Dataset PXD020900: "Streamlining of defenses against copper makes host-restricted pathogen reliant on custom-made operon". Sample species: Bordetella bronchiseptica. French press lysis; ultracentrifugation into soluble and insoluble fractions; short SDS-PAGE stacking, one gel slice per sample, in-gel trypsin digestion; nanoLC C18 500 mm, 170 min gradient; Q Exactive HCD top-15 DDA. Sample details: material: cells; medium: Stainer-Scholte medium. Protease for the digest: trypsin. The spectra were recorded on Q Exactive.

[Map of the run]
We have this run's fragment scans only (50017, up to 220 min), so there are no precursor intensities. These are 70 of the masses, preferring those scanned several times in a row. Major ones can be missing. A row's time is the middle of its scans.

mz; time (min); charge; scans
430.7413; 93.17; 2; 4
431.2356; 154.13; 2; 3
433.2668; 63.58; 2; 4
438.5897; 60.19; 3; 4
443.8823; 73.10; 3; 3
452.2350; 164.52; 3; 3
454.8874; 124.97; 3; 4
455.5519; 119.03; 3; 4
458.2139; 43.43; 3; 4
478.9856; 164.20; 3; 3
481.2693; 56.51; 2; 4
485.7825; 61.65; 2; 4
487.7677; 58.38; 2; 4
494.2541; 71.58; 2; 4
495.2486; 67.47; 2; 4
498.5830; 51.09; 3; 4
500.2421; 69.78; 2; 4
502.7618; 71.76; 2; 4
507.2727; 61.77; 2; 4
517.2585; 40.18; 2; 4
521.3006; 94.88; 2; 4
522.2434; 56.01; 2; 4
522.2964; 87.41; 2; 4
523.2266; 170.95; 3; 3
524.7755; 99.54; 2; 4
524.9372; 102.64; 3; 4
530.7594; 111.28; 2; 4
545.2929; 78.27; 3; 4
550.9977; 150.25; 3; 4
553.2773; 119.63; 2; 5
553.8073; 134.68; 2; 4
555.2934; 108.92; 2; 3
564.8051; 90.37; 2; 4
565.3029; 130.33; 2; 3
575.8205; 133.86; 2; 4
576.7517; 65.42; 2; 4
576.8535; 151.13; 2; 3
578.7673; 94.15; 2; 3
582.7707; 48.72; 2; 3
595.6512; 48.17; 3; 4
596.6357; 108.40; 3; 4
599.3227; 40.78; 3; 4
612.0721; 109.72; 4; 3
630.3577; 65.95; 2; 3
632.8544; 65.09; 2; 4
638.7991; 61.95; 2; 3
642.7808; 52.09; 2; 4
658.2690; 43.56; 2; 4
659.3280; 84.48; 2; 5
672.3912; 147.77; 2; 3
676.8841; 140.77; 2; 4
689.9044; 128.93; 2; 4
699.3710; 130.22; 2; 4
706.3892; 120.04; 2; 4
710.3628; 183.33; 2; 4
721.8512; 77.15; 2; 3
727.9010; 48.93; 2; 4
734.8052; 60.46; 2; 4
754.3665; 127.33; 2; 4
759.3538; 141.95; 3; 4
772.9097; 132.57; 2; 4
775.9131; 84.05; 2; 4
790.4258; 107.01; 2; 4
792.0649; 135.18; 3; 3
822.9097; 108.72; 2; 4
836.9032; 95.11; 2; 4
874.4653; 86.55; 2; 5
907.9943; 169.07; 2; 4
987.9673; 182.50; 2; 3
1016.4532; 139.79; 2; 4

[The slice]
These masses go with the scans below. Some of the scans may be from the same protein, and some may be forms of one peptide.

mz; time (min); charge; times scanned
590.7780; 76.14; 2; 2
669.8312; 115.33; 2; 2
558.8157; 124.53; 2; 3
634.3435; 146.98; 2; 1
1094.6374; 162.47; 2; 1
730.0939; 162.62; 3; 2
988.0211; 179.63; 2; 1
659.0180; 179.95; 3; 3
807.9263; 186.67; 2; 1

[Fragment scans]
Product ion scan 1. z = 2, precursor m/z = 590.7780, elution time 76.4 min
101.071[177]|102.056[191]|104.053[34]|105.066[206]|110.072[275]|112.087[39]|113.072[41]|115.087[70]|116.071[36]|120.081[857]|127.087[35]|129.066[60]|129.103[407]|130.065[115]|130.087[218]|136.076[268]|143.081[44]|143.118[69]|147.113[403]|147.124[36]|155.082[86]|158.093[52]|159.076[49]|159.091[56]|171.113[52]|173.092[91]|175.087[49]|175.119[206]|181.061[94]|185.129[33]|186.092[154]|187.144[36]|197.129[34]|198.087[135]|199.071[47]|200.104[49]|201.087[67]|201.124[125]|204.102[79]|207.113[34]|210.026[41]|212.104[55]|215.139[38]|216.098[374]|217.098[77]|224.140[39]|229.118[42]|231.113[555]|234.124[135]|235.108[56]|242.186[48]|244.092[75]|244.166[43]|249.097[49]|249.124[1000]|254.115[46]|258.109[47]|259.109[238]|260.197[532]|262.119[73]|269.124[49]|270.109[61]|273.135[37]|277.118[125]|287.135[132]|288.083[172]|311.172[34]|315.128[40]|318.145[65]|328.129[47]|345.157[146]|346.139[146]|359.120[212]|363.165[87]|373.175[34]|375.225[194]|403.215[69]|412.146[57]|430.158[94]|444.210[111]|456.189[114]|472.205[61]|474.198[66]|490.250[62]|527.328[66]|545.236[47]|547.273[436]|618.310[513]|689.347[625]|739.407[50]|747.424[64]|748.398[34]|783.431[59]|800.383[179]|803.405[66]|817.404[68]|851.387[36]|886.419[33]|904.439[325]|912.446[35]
Ions assigned: 147.113: y1 +K, 260.197: y2 +L, 375.225: y3 +D, 490.250: y4 +D, 547.273: y5 +G, 618.310: y6 +A, 689.347: y7 +A, 817.404: y8 +Q, 904.439: y9 +S, 277.118: b2 +EF, 129.103: y1-H2O, 130.087: y1-NH3, 242.186: y2-H2O, 800.383: y8-NH3, 444.210: y9-NH3²⁺, 259.109: b2-H2O, 346.139: b3-H2O, 474.198: b4-H2O, 545.236: b5-H2O, 102.056: a1, 249.124: a2, 115.087: internal-AA-CO, 129.066: internal-AG, 143.081: internal-AA, 198.087: internal-SQ-H2O, 200.104: internal-QA, 201.124: internal-DL-CO, 207.113: internal-FS-CO, 216.098: internal-SQ, 217.098: internal-FS-H2O, 229.118: internal-DL, 235.108: internal-FS, 244.092: internal-AGD, 269.124: internal-SQA-H2O, 287.135: internal-SQA, 288.083: internal-GDD, 315.128: internal-AAGD, 345.157: internal-FSQ-H2O, 359.120: internal-AGDD, 363.165: internal-FSQ, 101.071: Q immonium, 120.081: F immonium
Best candidate: EFSQAAGDDLK, probability 99%

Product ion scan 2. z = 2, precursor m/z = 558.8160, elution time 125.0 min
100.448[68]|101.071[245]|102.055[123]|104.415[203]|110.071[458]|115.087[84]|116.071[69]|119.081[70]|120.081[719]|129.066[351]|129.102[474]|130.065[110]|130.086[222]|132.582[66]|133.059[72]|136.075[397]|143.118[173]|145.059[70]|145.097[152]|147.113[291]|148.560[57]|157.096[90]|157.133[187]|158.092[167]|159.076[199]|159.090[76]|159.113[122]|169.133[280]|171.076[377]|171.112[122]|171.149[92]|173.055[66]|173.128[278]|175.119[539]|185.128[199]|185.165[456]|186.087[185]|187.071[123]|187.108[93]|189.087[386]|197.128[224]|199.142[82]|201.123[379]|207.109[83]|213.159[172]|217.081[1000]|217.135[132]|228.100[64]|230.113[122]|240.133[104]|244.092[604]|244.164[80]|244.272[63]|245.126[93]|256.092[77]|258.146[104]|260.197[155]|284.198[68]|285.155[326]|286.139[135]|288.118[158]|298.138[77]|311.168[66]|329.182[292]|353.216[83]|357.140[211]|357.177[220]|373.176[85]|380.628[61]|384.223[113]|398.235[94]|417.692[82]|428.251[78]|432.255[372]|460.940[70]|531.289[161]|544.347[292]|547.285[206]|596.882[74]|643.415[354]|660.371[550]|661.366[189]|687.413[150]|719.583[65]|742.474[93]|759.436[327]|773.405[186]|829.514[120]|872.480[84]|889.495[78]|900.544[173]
Ions assigned: 147.113: y1 +K, 260.197: y2 +L, 544.347: y5 +GQV, 643.415: y6 +V, 742.474: y7 +V, 829.514: y8 +S, 900.544: y9 +A, 217.081: b2 +TD, 288.118: b3 +A, 129.102: y1-H2O, 130.086: y1-NH3, 357.140: b4-H2O, 189.087: a2, 101.071: Q immonium
Best candidate: TDASVVGQVLK, probability 99%

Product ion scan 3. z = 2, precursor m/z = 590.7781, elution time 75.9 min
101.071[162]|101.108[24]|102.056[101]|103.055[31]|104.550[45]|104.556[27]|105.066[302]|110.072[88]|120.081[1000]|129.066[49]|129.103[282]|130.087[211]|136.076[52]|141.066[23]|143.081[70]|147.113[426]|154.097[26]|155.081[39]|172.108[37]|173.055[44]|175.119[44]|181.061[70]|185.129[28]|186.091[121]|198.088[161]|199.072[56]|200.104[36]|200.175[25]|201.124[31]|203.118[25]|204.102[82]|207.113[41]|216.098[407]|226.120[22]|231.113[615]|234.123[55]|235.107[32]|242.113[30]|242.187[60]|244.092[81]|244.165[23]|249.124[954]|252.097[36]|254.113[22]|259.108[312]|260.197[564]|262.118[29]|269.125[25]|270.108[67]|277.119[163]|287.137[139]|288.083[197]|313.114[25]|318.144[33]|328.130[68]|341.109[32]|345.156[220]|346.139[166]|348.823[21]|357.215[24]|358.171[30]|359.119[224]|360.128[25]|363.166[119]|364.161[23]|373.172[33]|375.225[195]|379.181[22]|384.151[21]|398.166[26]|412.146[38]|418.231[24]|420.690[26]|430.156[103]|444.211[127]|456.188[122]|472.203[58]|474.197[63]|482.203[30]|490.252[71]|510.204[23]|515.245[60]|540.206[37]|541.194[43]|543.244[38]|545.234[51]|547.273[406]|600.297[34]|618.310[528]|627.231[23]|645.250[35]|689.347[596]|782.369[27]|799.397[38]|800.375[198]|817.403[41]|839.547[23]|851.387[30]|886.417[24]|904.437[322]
Same precursor as scan 1. Shared peaks include scan 1's y2, y3, y4, y5, y6, y7, y8 and y9.
Ions assigned: 147.113: y1 +K, 260.197: y2 +L, 375.225: y3 +D, 490.252: y4 +D, 547.273: y5 +G, 618.310: y6 +A, 689.347: y7 +A, 817.403: y8 +Q, 904.437: y9 +S, 277.119: b2 +EF, 129.103: y1-H2O, 130.087: y1-NH3, 242.187: y2-H2O, 357.215: y3-H2O, 600.297: y6-H2O, 799.397: y8-H2O, 800.375: y8-NH3, 444.211: y9-NH3²⁺, 259.108: b2-H2O, 346.139: b3-H2O, 474.197: b4-H2O, 545.234: b5-H2O, 102.056: a1, 249.124: a2, 129.066: internal-AG, 143.081: internal-AA, 172.108: internal-QA-CO, 173.055: internal-GD, 198.088: internal-SQ-H2O, 200.104: internal-QA, 207.113: internal-FS-CO, 216.098: internal-SQ, 235.107: internal-FS, 244.092: internal-AGD, 269.125: internal-SQA-H2O, 287.137: internal-SQA, 288.083: internal-GDD, 345.156: internal-FSQ-H2O, 358.171: internal-SQAA, 359.119: internal-AGDD, 363.166: internal-FSQ, 101.071: Q immonium, 101.108: K immonium, 120.081: F immonium
Best candidate: EFSQAAGDDLK, probability 99%

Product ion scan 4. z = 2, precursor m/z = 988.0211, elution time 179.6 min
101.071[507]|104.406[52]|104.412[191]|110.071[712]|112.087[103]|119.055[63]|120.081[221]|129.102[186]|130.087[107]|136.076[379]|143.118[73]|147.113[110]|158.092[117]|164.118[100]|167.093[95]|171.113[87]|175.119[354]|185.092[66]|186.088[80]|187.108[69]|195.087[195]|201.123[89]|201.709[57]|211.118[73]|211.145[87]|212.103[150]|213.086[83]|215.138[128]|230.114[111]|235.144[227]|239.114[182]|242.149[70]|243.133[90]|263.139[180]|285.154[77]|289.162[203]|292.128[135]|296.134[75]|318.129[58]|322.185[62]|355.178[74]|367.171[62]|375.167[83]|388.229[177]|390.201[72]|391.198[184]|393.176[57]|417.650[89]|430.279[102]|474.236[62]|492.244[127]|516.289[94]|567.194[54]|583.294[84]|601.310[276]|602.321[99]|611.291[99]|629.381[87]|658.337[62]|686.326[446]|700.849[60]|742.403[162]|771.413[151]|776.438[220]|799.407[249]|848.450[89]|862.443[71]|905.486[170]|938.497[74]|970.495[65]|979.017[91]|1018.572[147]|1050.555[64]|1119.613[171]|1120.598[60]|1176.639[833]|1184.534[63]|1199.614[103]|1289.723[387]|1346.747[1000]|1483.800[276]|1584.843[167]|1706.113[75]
Ions assigned: 175.119: y1 +R, 289.162: y3 +GG, 388.229: y4 +V, 516.289: y5 +Q, 629.381: y6 +L, 776.438: y7 +F, 905.486: y8 +E, 1018.572: y9 +L, 1119.613: y10 +T, 1176.639: y11 +G, 1289.723: y12 +I, 1346.747: y13 +G, 1483.800: y14 +H, 742.403: y14²⁺, 1584.843: y15 +T, 938.497: y17²⁺ +YQ, 263.139: b2 +VY, 391.198: b3 +Q, 492.244: b4 +T, 686.326: b6 +HG, 799.407: b7 +I, 1199.614: b11, 158.092: y1-NH3, 848.450: y16-NH3²⁺, 474.236: b4-H2O, 611.291: b5-H2O, 235.144: a2, 771.413: a7, 979.017: p-H2O²⁺, 143.118: internal-GI-CO, 167.093: internal-HG-CO, 171.113: internal-GI, 195.087: internal-HG, 211.118: internal-TH-CO, 212.103: internal-QT-H2O, 215.138: internal-TL, 230.114: internal-QT, 239.114: internal-TH, 242.149: internal-LQ, 243.133: internal-LE, 285.154: internal-QVG, 292.128: internal-YQ, 296.134: internal-THG, 367.171: internal-QTH, 375.167: internal-YQT-H2O, 390.201: internal-LEF, 393.176: internal-YQT, 101.071: Q immonium, 110.071: H immonium, 112.087: R-NH3 immonium, 120.081: F immonium, 136.076: Y immonium
Best candidate: VYQTHGIGTLEFLQVGGR, probability 99%

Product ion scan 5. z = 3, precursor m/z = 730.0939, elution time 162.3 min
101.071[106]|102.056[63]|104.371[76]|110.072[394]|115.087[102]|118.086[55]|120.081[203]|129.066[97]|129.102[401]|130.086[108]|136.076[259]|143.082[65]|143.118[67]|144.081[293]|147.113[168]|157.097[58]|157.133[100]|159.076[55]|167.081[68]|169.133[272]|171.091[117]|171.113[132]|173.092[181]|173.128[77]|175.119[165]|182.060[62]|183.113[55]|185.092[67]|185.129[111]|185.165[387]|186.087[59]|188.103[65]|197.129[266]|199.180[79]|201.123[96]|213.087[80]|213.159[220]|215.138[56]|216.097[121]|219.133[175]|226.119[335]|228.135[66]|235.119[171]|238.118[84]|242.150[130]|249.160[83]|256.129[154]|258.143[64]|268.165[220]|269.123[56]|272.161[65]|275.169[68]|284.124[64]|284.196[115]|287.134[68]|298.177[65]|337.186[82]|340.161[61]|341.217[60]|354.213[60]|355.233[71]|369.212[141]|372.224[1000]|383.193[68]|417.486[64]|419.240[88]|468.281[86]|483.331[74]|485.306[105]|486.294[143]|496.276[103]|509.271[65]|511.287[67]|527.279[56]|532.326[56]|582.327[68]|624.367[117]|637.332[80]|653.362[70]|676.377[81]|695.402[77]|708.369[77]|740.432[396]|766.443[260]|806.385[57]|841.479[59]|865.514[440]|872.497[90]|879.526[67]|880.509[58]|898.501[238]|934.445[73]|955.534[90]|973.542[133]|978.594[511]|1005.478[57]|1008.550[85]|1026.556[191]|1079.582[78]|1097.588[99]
Ions assigned: 147.113: y1 +K, 275.169: y2 +Q, 372.224: y3 +P, 485.306: y4 +L, 740.432: y7 +PSA, 841.479: y8 +T, 898.501: y9 +G, 1026.556: y11 +GA, 1097.588: y12 +A, 213.159: b2 +VI, 284.196: b3 +A, 355.233: b4 +A, 483.331: b5 +K, 695.402: b7 +PD, 766.443: b8 +A, 865.514: b9 +V, 978.594: b10 +L, 129.102: y1-H2O, 130.086: y1-NH3, 258.143: y2-NH3, 354.213: y3-H2O, 468.281: y4-NH3, 1008.550: y11-H2O, 1079.582: y12-H2O, 185.165: a2, 186.087: internal-GAG, 238.118: internal-GTP-H2O, 242.150: internal-IAG, 256.129: internal-GTP, 272.161: internal-SAL, 284.124: internal-PDA, 287.134: internal-GAGT, 369.212: internal-PSAL, 383.193: internal-PDAV, 496.276: internal-PDAVL, 101.071: Q immonium
Best candidate: VIAAKPDAVLIAGAGTPSALPQK, probability 99%

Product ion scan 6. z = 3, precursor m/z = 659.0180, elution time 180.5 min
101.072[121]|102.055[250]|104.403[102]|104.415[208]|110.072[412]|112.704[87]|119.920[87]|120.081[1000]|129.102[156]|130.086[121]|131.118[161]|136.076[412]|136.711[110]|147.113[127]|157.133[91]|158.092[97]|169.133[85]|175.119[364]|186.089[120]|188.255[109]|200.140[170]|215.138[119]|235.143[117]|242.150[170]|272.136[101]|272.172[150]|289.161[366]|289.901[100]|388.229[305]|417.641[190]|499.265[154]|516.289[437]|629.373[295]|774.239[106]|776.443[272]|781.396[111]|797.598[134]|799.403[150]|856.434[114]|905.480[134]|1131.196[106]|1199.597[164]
Same neutral mass as scan 4, in a different charge state. Shared peaks include that scan's b11, y1, y3, y4, y5, y6, y7 and y8.
Ions assigned: 175.119: y1 +R, 289.161: y3 +GG, 388.229: y4 +V, 516.289: y5 +Q, 629.373: y6 +L, 776.443: y7 +F, 905.480: y8 +E, 799.403: b7, 856.434: b8 +G, 1199.597: b11 +TLE, 158.092: y1-NH3, 272.136: y3-NH3, 499.265: y5-NH3, 781.396: b7-H2O, 235.143: a2, 215.138: internal-TL, 242.150: internal-LQ, 101.072: Q immonium, 102.055: E immonium, 110.072: H immonium, 120.081: F immonium, 136.076: Y immonium
Best candidate: VYQTHGIGTLEFLQVGGR, probability 99%

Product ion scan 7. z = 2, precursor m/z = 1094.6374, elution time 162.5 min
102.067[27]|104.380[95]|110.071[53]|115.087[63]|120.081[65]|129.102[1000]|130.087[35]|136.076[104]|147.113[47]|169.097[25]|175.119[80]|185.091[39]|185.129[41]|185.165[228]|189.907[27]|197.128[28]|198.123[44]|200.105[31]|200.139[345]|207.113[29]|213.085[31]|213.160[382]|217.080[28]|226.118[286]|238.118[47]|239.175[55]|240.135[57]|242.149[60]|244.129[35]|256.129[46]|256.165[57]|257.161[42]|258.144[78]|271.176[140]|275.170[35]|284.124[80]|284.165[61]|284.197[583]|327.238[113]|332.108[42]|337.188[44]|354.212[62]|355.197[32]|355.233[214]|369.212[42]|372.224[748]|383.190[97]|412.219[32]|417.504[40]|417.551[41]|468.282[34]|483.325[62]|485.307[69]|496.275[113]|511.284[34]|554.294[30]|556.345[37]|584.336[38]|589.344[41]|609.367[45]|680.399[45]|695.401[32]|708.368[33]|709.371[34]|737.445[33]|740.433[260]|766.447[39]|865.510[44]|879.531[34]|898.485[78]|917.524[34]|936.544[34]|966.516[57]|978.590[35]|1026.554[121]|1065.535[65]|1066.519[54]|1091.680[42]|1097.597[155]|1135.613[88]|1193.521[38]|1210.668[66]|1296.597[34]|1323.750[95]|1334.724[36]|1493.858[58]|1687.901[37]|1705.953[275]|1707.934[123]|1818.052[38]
The same neutral mass as scan 5, in a different charge state and at about the same time. Shared peaks include scan 5's y1, y2, y3, y4, y7, y9, y11 and y12.
Ions assigned: 147.113: y1 +K, 275.170: y2 +Q, 372.224: y3 +P, 485.307: y4 +L, 556.345: y5 +A, 740.433: y7 +PS, 898.485: y9 +GT, 1026.554: y11 +GA, 1097.597: y12 +A, 1210.668: y13 +I, 1323.750: y14 +L, 1493.858: y16 +AV, 1705.953: y18 +PD, 917.524: y19²⁺ +K, 213.160: b2 +VI, 284.197: b3 +A, 355.233: b4 +A, 483.325: b5 +K, 695.401: b7 +PD, 766.447: b8 +A, 865.510: b9 +V, 978.590: b10 +L, 1091.680: b11 +I, 129.102: y1-H2O, 130.087: y1-NH3, 257.161: y2-H2O, 258.144: y2-NH3, 354.212: y3-H2O, 355.197: y3-NH3, 468.282: y4-NH3, 185.165: a2, 327.238: a4, 185.091: internal-PS, 185.129: internal-IA, 198.123: internal-PQ-CO, 200.139: internal-AK, 213.085: internal-PD, 226.118: internal-PQ, 238.118: internal-GTP-H2O, 242.149: internal-IAG, 256.129: internal-GTP, 256.165: internal-IAA, 271.176: internal-AAK, 284.124: internal-PDA, 369.212: internal-PSAL, 383.190: internal-PDAV, 412.219: internal-AKPD, 496.275: internal-PDAVL
Best candidate: VIAAKPDAVLIAGAGTPSALPQK, probability 99%

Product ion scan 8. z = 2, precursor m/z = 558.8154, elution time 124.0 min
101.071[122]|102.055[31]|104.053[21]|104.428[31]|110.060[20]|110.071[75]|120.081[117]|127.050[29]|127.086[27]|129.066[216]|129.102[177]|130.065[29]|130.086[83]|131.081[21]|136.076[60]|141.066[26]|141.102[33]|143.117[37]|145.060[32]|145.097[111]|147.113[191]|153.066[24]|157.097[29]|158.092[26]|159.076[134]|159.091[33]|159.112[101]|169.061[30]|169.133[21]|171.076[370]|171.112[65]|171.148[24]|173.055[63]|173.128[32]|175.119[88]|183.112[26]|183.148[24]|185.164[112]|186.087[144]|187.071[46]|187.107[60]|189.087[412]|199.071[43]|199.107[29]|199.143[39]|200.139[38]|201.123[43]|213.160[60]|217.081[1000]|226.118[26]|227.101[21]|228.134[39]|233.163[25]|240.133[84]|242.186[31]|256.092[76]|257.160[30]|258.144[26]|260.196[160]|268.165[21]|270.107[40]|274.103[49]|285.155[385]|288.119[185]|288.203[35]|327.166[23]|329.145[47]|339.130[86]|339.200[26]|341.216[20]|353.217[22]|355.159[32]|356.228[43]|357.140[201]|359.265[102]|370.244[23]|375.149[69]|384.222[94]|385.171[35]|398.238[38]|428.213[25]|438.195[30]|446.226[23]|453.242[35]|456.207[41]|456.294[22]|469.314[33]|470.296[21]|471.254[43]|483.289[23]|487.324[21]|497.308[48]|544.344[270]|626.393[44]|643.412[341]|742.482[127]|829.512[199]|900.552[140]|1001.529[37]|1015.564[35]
Same precursor as scan 2. Shared peaks include scan 2's b3, y1, y2, y5, y6, y7, y8 and y9.
Ions assigned: 147.113: y1 +K, 260.196: y2 +L, 359.265: y3 +V, 487.324: y4 +Q, 544.344: y5 +G, 643.412: y6 +V, 742.482: y7 +V, 829.512: y8 +S, 900.552: y9 +A, 217.081: b2 +TD, 288.119: b3 +A, 375.149: b4 +S, 129.102: y1-H2O, 130.086: y1-NH3, 242.186: y2-H2O, 469.314: y4-H2O, 470.296: y4-NH3, 199.071: b2-H2O, 270.107: b3-H2O, 357.140: b4-H2O, 456.207: b5-H2O, 189.087: a2, 131.081: internal-AS-CO, 141.066: internal-AS-H2O, 157.097: internal-VG, 158.092: internal-GQ-CO, 159.076: internal-AS, 159.112: internal-SV-CO, 171.148: internal-VV-CO, 185.164: internal-VL-CO, 186.087: internal-GQ, 187.071: internal-DA, 187.107: internal-SV, 199.143: internal-VV, 200.139: internal-QV-CO, 213.160: internal-VL, 228.134: internal-QV, 240.133: internal-ASV-H2O, 256.092: internal-DAS-H2O, 258.144: internal-ASV, 274.103: internal-DAS, 285.155: internal-VGQ, 341.216: internal-QVL, 384.222: internal-VVGQ, 398.238: internal-GQVL, 101.071: Q immonium
Best candidate: TDASVVGQVLK, probability 99%

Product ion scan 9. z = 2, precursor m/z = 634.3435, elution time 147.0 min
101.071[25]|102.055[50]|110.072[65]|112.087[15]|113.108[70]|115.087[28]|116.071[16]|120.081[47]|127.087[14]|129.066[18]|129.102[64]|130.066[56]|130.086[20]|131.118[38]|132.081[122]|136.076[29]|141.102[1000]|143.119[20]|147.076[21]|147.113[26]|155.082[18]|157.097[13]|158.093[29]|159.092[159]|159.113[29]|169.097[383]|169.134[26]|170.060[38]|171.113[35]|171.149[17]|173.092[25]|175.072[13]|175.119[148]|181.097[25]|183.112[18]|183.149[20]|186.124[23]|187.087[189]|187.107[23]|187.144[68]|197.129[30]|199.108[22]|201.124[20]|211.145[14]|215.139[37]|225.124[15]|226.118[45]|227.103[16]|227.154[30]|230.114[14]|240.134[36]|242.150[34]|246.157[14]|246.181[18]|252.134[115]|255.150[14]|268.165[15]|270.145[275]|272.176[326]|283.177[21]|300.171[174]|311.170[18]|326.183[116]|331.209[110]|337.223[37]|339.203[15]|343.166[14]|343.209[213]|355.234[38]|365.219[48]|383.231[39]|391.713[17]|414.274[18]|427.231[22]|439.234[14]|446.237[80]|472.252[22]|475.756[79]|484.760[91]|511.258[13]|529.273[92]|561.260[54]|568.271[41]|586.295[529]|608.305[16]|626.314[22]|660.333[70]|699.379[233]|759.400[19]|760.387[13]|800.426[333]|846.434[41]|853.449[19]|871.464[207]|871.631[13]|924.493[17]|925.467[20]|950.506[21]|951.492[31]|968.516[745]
Ions assigned: 175.119: y1 +R, 246.157: y2 +A, 343.209: y3 +P, 472.252: y4 +E, 529.273: y5 +G, 586.295: y6 +G, 699.379: y7 +L, 800.426: y8 +T, 871.464: y9 +A, 968.516: y10 +P, 484.760: y10²⁺, 300.171: b2 +LW, 158.093: y1-NH3, 326.183: y3-NH3, 511.258: y5-H2O, 391.713: y8-H2O²⁺, 853.449: y9-H2O, 427.231: y9-H2O²⁺, 950.506: y10-H2O, 951.492: y10-NH3, 475.756: y10-H2O²⁺, 272.176: a2, 141.102: internal-PA-CO, 143.119: internal-LG-CO, 155.082: internal-AT-H2O, 169.097: internal-PA, 171.113: internal-LG, 173.092: internal-AT, 187.144: internal-TL-CO, 197.129: internal-TL-H2O, 199.108: internal-EP-CO, 215.139: internal-TL, 227.103: internal-EP, 252.134: internal-PAT-H2O, 270.145: internal-PAT, 383.231: internal-PATL, 102.055: E immonium, 112.087: R-NH3 immonium, 159.092: W immonium
Best candidate: LWPATLGGEPAR, probability 99%

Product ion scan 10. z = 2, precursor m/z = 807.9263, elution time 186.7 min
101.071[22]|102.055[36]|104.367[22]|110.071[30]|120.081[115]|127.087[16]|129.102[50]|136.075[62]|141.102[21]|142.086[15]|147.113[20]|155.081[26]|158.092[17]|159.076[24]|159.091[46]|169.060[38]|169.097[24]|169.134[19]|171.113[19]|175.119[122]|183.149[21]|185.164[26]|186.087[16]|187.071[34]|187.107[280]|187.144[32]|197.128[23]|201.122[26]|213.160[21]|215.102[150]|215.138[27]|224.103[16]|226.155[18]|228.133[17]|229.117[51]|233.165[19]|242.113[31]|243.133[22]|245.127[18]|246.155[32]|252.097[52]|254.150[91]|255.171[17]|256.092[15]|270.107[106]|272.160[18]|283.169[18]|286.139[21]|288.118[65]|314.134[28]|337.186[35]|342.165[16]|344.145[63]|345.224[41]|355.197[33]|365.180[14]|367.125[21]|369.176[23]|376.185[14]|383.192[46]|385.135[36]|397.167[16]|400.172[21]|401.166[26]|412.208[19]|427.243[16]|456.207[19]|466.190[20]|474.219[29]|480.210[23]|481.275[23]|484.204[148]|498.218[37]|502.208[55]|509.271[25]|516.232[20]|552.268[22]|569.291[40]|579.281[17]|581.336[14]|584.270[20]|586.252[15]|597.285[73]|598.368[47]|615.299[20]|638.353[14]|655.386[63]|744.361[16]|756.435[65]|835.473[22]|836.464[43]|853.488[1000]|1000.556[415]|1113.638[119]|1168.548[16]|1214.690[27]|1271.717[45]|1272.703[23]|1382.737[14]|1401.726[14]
Ions assigned: 175.119: y1 +R, 246.155: y2 +A, 345.224: y3 +V, 598.368: y6 +PGV, 655.386: y7 +G, 756.435: y8 +T, 853.488: y9 +P, 427.243: y9²⁺, 1000.556: y10 +F, 1113.638: y11 +L, 1214.690: y12 +T, 1271.717: y13 +G, 215.102: b2 +DV, 344.145: b3 +E, 401.166: b4 +G, 502.208: b5 +T, 615.299: b6 +L, 158.092: y1-NH3, 581.336: y6-NH3, 638.353: y7-NH3, 835.473: y9-H2O, 836.464: y9-NH3, 1382.737: y14-H2O, 484.204: b5-H2O, 597.285: b6-H2O, 744.361: b7-H2O, 187.107: a2, 474.219: a5, 127.087: internal-GP-CO, 155.081: internal-GP, 159.076: internal-GT, 169.060: internal-EG-H2O, 171.113: internal-VA, 187.071: internal-EG, 187.144: internal-TL-CO, 197.128: internal-TL-H2O, 201.122: internal-VE-CO, 215.138: internal-TL, 229.117: internal-VE, 245.127: internal-FP, 254.150: internal-PGV, 270.107: internal-EGT-H2O, 272.160: internal-GTL, 286.139: internal-VEG, 288.118: internal-EGT, 509.271: internal-PTGPGV, 102.055: E immonium, 120.081: F immonium
Best candidate: DVEGTLFPTGPGVVAR, probability 99%

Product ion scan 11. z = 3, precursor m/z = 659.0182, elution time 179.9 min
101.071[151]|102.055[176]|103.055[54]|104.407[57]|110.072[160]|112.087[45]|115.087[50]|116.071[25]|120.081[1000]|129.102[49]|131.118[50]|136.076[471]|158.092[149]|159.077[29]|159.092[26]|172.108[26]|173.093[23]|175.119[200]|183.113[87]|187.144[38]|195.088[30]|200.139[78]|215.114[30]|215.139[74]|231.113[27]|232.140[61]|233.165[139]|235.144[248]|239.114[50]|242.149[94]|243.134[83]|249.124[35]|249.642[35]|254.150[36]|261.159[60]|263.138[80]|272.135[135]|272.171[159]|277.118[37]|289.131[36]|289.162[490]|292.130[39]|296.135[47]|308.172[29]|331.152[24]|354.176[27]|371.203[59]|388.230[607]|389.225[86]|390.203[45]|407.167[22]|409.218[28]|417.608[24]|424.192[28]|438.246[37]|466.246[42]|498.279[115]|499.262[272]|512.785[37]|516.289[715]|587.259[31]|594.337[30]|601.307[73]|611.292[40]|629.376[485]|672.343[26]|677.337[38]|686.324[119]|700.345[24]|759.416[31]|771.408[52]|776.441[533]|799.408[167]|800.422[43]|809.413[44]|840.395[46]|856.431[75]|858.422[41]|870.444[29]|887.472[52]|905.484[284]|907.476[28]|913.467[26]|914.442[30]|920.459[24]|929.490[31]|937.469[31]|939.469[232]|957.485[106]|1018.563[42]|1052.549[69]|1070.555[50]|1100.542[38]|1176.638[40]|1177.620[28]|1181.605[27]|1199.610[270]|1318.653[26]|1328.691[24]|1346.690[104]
The same precursor as scan 6. The peaks in common include that scan's b11, y1, y3, y4, y5, y6, y7 and y8.
Ions assigned: 175.119: y1 +R, 232.140: y2 +G, 289.162: y3 +G, 388.230: y4 +V, 516.289: y5 +Q, 629.376: y6 +L, 776.441: y7 +F, 905.484: y8 +E, 1018.563: y9 +L, 1176.638: y11 +GT, 263.138: b2 +VY, 686.324: b6, 799.408: b7 +I, 856.431: b8 +G, 957.485: b9 +T, 1070.555: b10 +L, 1199.610: b11 +E, 158.092: y1-NH3, 215.114: y2-NH3, 272.135: y3-NH3, 371.203: y4-NH3, 499.262: y5-NH3, 759.416: y7-NH3, 887.472: y8-H2O, 929.490: y17-H2O²⁺, 611.292: b5-H2O, 939.469: b9-H2O, 1052.549: b10-H2O, 1181.605: b11-H2O, 235.144: a2, 159.077: internal-GT, 187.144: internal-TL-CO, 195.088: internal-HG, 215.139: internal-TL, 233.165: internal-FL-CO, 239.114: internal-TH, 242.149: internal-LQ, 243.134: internal-LE, 249.124: internal-EF-CO, 261.159: internal-FL, 277.118: internal-EF, 292.130: internal-YQ, 296.135: internal-THG, 308.172: internal-HGI, 390.203: internal-LEF, 409.218: internal-THGI, 424.192: internal-QTHG, 101.071: Q immonium, 102.055: E immonium, 110.072: H immonium, 112.087: R-NH3 immonium, 120.081: F immonium, 136.076: Y immonium
Best candidate: VYQTHGIGTLEFLQVGGR, probability 99%

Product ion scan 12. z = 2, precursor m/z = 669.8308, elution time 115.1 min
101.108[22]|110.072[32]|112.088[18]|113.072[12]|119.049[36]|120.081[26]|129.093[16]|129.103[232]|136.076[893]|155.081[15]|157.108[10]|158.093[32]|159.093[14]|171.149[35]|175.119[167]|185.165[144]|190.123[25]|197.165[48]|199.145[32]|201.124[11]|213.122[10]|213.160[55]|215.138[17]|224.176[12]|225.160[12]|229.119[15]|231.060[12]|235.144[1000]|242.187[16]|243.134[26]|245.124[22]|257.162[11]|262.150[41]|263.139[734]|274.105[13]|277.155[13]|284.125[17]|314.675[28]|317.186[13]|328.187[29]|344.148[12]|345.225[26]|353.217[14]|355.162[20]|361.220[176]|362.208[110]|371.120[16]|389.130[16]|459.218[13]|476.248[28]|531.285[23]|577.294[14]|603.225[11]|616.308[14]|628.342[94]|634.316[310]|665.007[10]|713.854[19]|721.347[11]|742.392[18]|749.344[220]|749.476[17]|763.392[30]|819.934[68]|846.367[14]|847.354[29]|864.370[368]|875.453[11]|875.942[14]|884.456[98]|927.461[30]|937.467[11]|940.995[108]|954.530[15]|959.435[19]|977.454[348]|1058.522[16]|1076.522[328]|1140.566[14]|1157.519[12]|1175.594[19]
Ions assigned: 175.119: y1 +R, 262.150: y2 +S, 361.220: y3 +V, 476.248: y4 +D, 577.294: y5 +T, 634.316: y6 +G, 749.344: y7 +D, 864.370: y8 +D, 977.454: y9 +L, 1076.522: y10 +V, 1175.594: y11 +V, 263.139: b2 +YV, 362.208: b3 +V, 157.108: y1-H2O, 158.093: y1-NH3, 459.218: y4-NH3, 616.308: y6-H2O, 846.367: y8-H2O, 959.435: y9-H2O, 1058.522: y10-H2O, 235.144: a2, 171.149: internal-VV-CO, 185.165: internal-VL-CO, 199.145: internal-VV, 201.124: internal-LD-CO, 213.160: internal-VL, 229.119: internal-LD, 231.060: internal-DD, 274.105: internal-DGT, 328.187: internal-VLD, 344.148: internal-LDD, 389.130: internal-DDGT, 112.088: R-NH3 immonium, 136.076: Y immonium
Best candidate: YVVLDDGTDVSR, probability 99%
Probable co-eluting peptide: KLELVIRDDNANPGEAVR (3+, m/z 670.36): 242.187: b2, 345.225: y3, 531.285: y5, 628.342: y6, 927.461: y9, 1157.519: y11

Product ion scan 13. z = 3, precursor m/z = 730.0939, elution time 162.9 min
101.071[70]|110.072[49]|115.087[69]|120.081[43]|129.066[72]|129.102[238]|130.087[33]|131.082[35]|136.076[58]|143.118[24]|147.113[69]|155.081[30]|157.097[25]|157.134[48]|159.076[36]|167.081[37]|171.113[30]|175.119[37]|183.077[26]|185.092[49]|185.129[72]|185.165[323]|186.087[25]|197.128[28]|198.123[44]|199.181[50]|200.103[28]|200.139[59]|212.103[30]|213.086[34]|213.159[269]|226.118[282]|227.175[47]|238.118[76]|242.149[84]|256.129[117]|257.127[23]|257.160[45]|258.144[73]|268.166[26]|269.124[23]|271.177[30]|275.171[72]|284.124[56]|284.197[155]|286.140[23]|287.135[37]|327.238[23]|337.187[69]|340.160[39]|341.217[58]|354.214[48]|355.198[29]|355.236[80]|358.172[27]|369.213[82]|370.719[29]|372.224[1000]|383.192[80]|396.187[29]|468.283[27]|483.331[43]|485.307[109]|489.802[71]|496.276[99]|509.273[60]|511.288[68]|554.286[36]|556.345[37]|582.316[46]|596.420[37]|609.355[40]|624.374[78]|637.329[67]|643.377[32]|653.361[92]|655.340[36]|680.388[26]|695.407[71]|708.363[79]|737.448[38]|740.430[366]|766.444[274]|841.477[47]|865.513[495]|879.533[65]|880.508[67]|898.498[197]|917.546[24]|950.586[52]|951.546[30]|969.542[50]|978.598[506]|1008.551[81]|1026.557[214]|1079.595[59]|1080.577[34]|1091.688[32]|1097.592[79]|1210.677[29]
The same precursor as scan 5. Recurring here: scan 5's y2, y3, y4, y7, y8, y9, y11 and y12.
Ions assigned: 147.113: y1 +K, 275.171: y2 +Q, 372.224: y3 +P, 485.307: y4 +L, 556.345: y5 +A, 643.377: y6 +S, 740.430: y7 +P, 370.719: y7²⁺, 841.477: y8 +T, 898.498: y9 +G, 969.542: y10 +A, 1026.557: y11 +G, 1097.592: y12 +A, 1210.677: y13 +I, 213.159: b2 +VI, 284.197: b3 +A, 355.236: b4 +A, 483.331: b5 +K, 695.407: b7 +PD, 766.444: b8 +A, 865.513: b9 +V, 978.598: b10 +L, 489.802: b10²⁺, 1091.688: b11 +I, 129.102: y1-H2O, 130.087: y1-NH3, 257.160: y2-H2O, 258.144: y2-NH3, 354.214: y3-H2O, 355.198: y3-NH3, 468.283: y4-NH3, 1008.551: y11-H2O, 1080.577: y12-NH3, 185.165: a2, 327.238: a4, 129.066: internal-AG, 131.082: internal-GT-CO, 143.118: internal-AV-CO, 157.097: internal-PS-CO, 157.134: internal-IA-CO, 159.076: internal-GT, 167.081: internal-PS-H2O, 171.113: internal-AV, 185.092: internal-PS, 185.129: internal-IA, 186.087: internal-GAG, 198.123: internal-PQ-CO, 199.181: internal-LI-CO, 200.103: internal-AGA, 200.139: internal-AK, 213.086: internal-PD, 226.118: internal-PQ, 227.175: internal-LI, 238.118: internal-GTP-H2O, 242.149: internal-IAG, 256.129: internal-GTP, 257.127: internal-AGAG, 271.177: internal-AAK, 284.124: internal-PDA, 286.140: internal-DAV, 287.135: internal-GAGT, 369.213: internal-PSAL, 383.192: internal-PDAV, 496.276: internal-PDAVL, 101.071: Q immonium
Best candidate: VIAAKPDAVLIAGAGTPSALPQK, probability 99%

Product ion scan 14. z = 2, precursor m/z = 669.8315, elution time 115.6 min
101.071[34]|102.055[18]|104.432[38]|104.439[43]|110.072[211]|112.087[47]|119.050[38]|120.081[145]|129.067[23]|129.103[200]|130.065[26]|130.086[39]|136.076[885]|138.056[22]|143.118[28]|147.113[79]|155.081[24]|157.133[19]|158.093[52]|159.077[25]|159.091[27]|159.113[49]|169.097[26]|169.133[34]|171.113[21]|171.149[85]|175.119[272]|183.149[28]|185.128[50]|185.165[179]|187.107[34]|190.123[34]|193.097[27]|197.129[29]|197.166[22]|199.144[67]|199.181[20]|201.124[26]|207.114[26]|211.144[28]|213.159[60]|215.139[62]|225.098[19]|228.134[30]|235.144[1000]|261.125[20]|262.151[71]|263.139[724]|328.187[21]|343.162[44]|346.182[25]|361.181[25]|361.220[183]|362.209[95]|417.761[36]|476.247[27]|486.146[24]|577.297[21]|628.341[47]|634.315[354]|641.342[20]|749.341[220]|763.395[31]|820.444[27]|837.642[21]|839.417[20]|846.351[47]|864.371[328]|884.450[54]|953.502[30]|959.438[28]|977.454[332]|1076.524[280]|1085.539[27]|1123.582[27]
Same precursor as scan 12. The peaks in common include that scan's y3, y4, y5, y6, y7, y8, y9 and y10.
Ions assigned: 175.119: y1 +R, 262.151: y2 +S, 361.220: y3 +V, 476.247: y4 +D, 577.297: y5 +T, 634.315: y6 +G, 749.341: y7 +D, 864.371: y8 +D, 977.454: y9 +L, 1076.524: y10 +V, 263.139: b2 +YV, 362.209: b3 +V, 158.093: y1-NH3, 846.351: y8-H2O, 959.438: y9-H2O, 235.144: a2, 159.077: internal-GT, 159.113: internal-VS-CO, 169.097: internal-VS-H2O, 171.149: internal-VV-CO, 185.165: internal-VL-CO, 187.107: internal-VS, 199.144: internal-VV, 213.159: internal-VL, 328.187: internal-VLD, 112.087: R-NH3 immonium, 136.076: Y immonium
Best candidate: YVVLDDGTDVSR, probability 99%

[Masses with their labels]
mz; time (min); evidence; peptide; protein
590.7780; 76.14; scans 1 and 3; EFSQAAGDDLK; Periplasmic-binding protein domain protein (A0ABR4RDQ4)
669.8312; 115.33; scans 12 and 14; YVVLDDGTDVSR; Periplasmic-binding protein domain protein (A0ABR4RDQ4)
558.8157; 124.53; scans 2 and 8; TDASVVGQVLK; Periplasmic-binding protein domain protein (A0ABR4RDQ4)
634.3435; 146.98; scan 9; LWPATLGGEPAR; Periplasmic-binding protein domain protein (A0ABR4RDQ4)
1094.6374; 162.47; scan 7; VIAAKPDAVLIAGAGTPSALPQK; Periplasmic-binding protein domain protein (A0ABR4RDQ4)
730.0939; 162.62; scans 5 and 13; VIAAKPDAVLIAGAGTPSALPQK; Periplasmic-binding protein domain protein (A0ABR4RDQ4)
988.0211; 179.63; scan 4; VYQTHGIGTLEFLQVGGR; Periplasmic-binding protein domain protein (A0ABR4RDQ4)
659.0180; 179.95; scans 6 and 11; VYQTHGIGTLEFLQVGGR; Periplasmic-binding protein domain protein (A0ABR4RDQ4)
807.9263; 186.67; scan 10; DVEGTLFPTGPGVVAR; Periplasmic-binding protein domain protein (A0ABR4RDQ4)

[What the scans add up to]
- Scans 1, 2, 3, 4, 5, 6, 7, 8, 9, 10, 11, 12, 13 and 14: 7 peptides of Periplasmic-binding protein domain protein (L490_1966, A0ABR4RDQ4). These scans cover residues 50-73, 176-186, 196-229 and 240-273 of its 386 residues.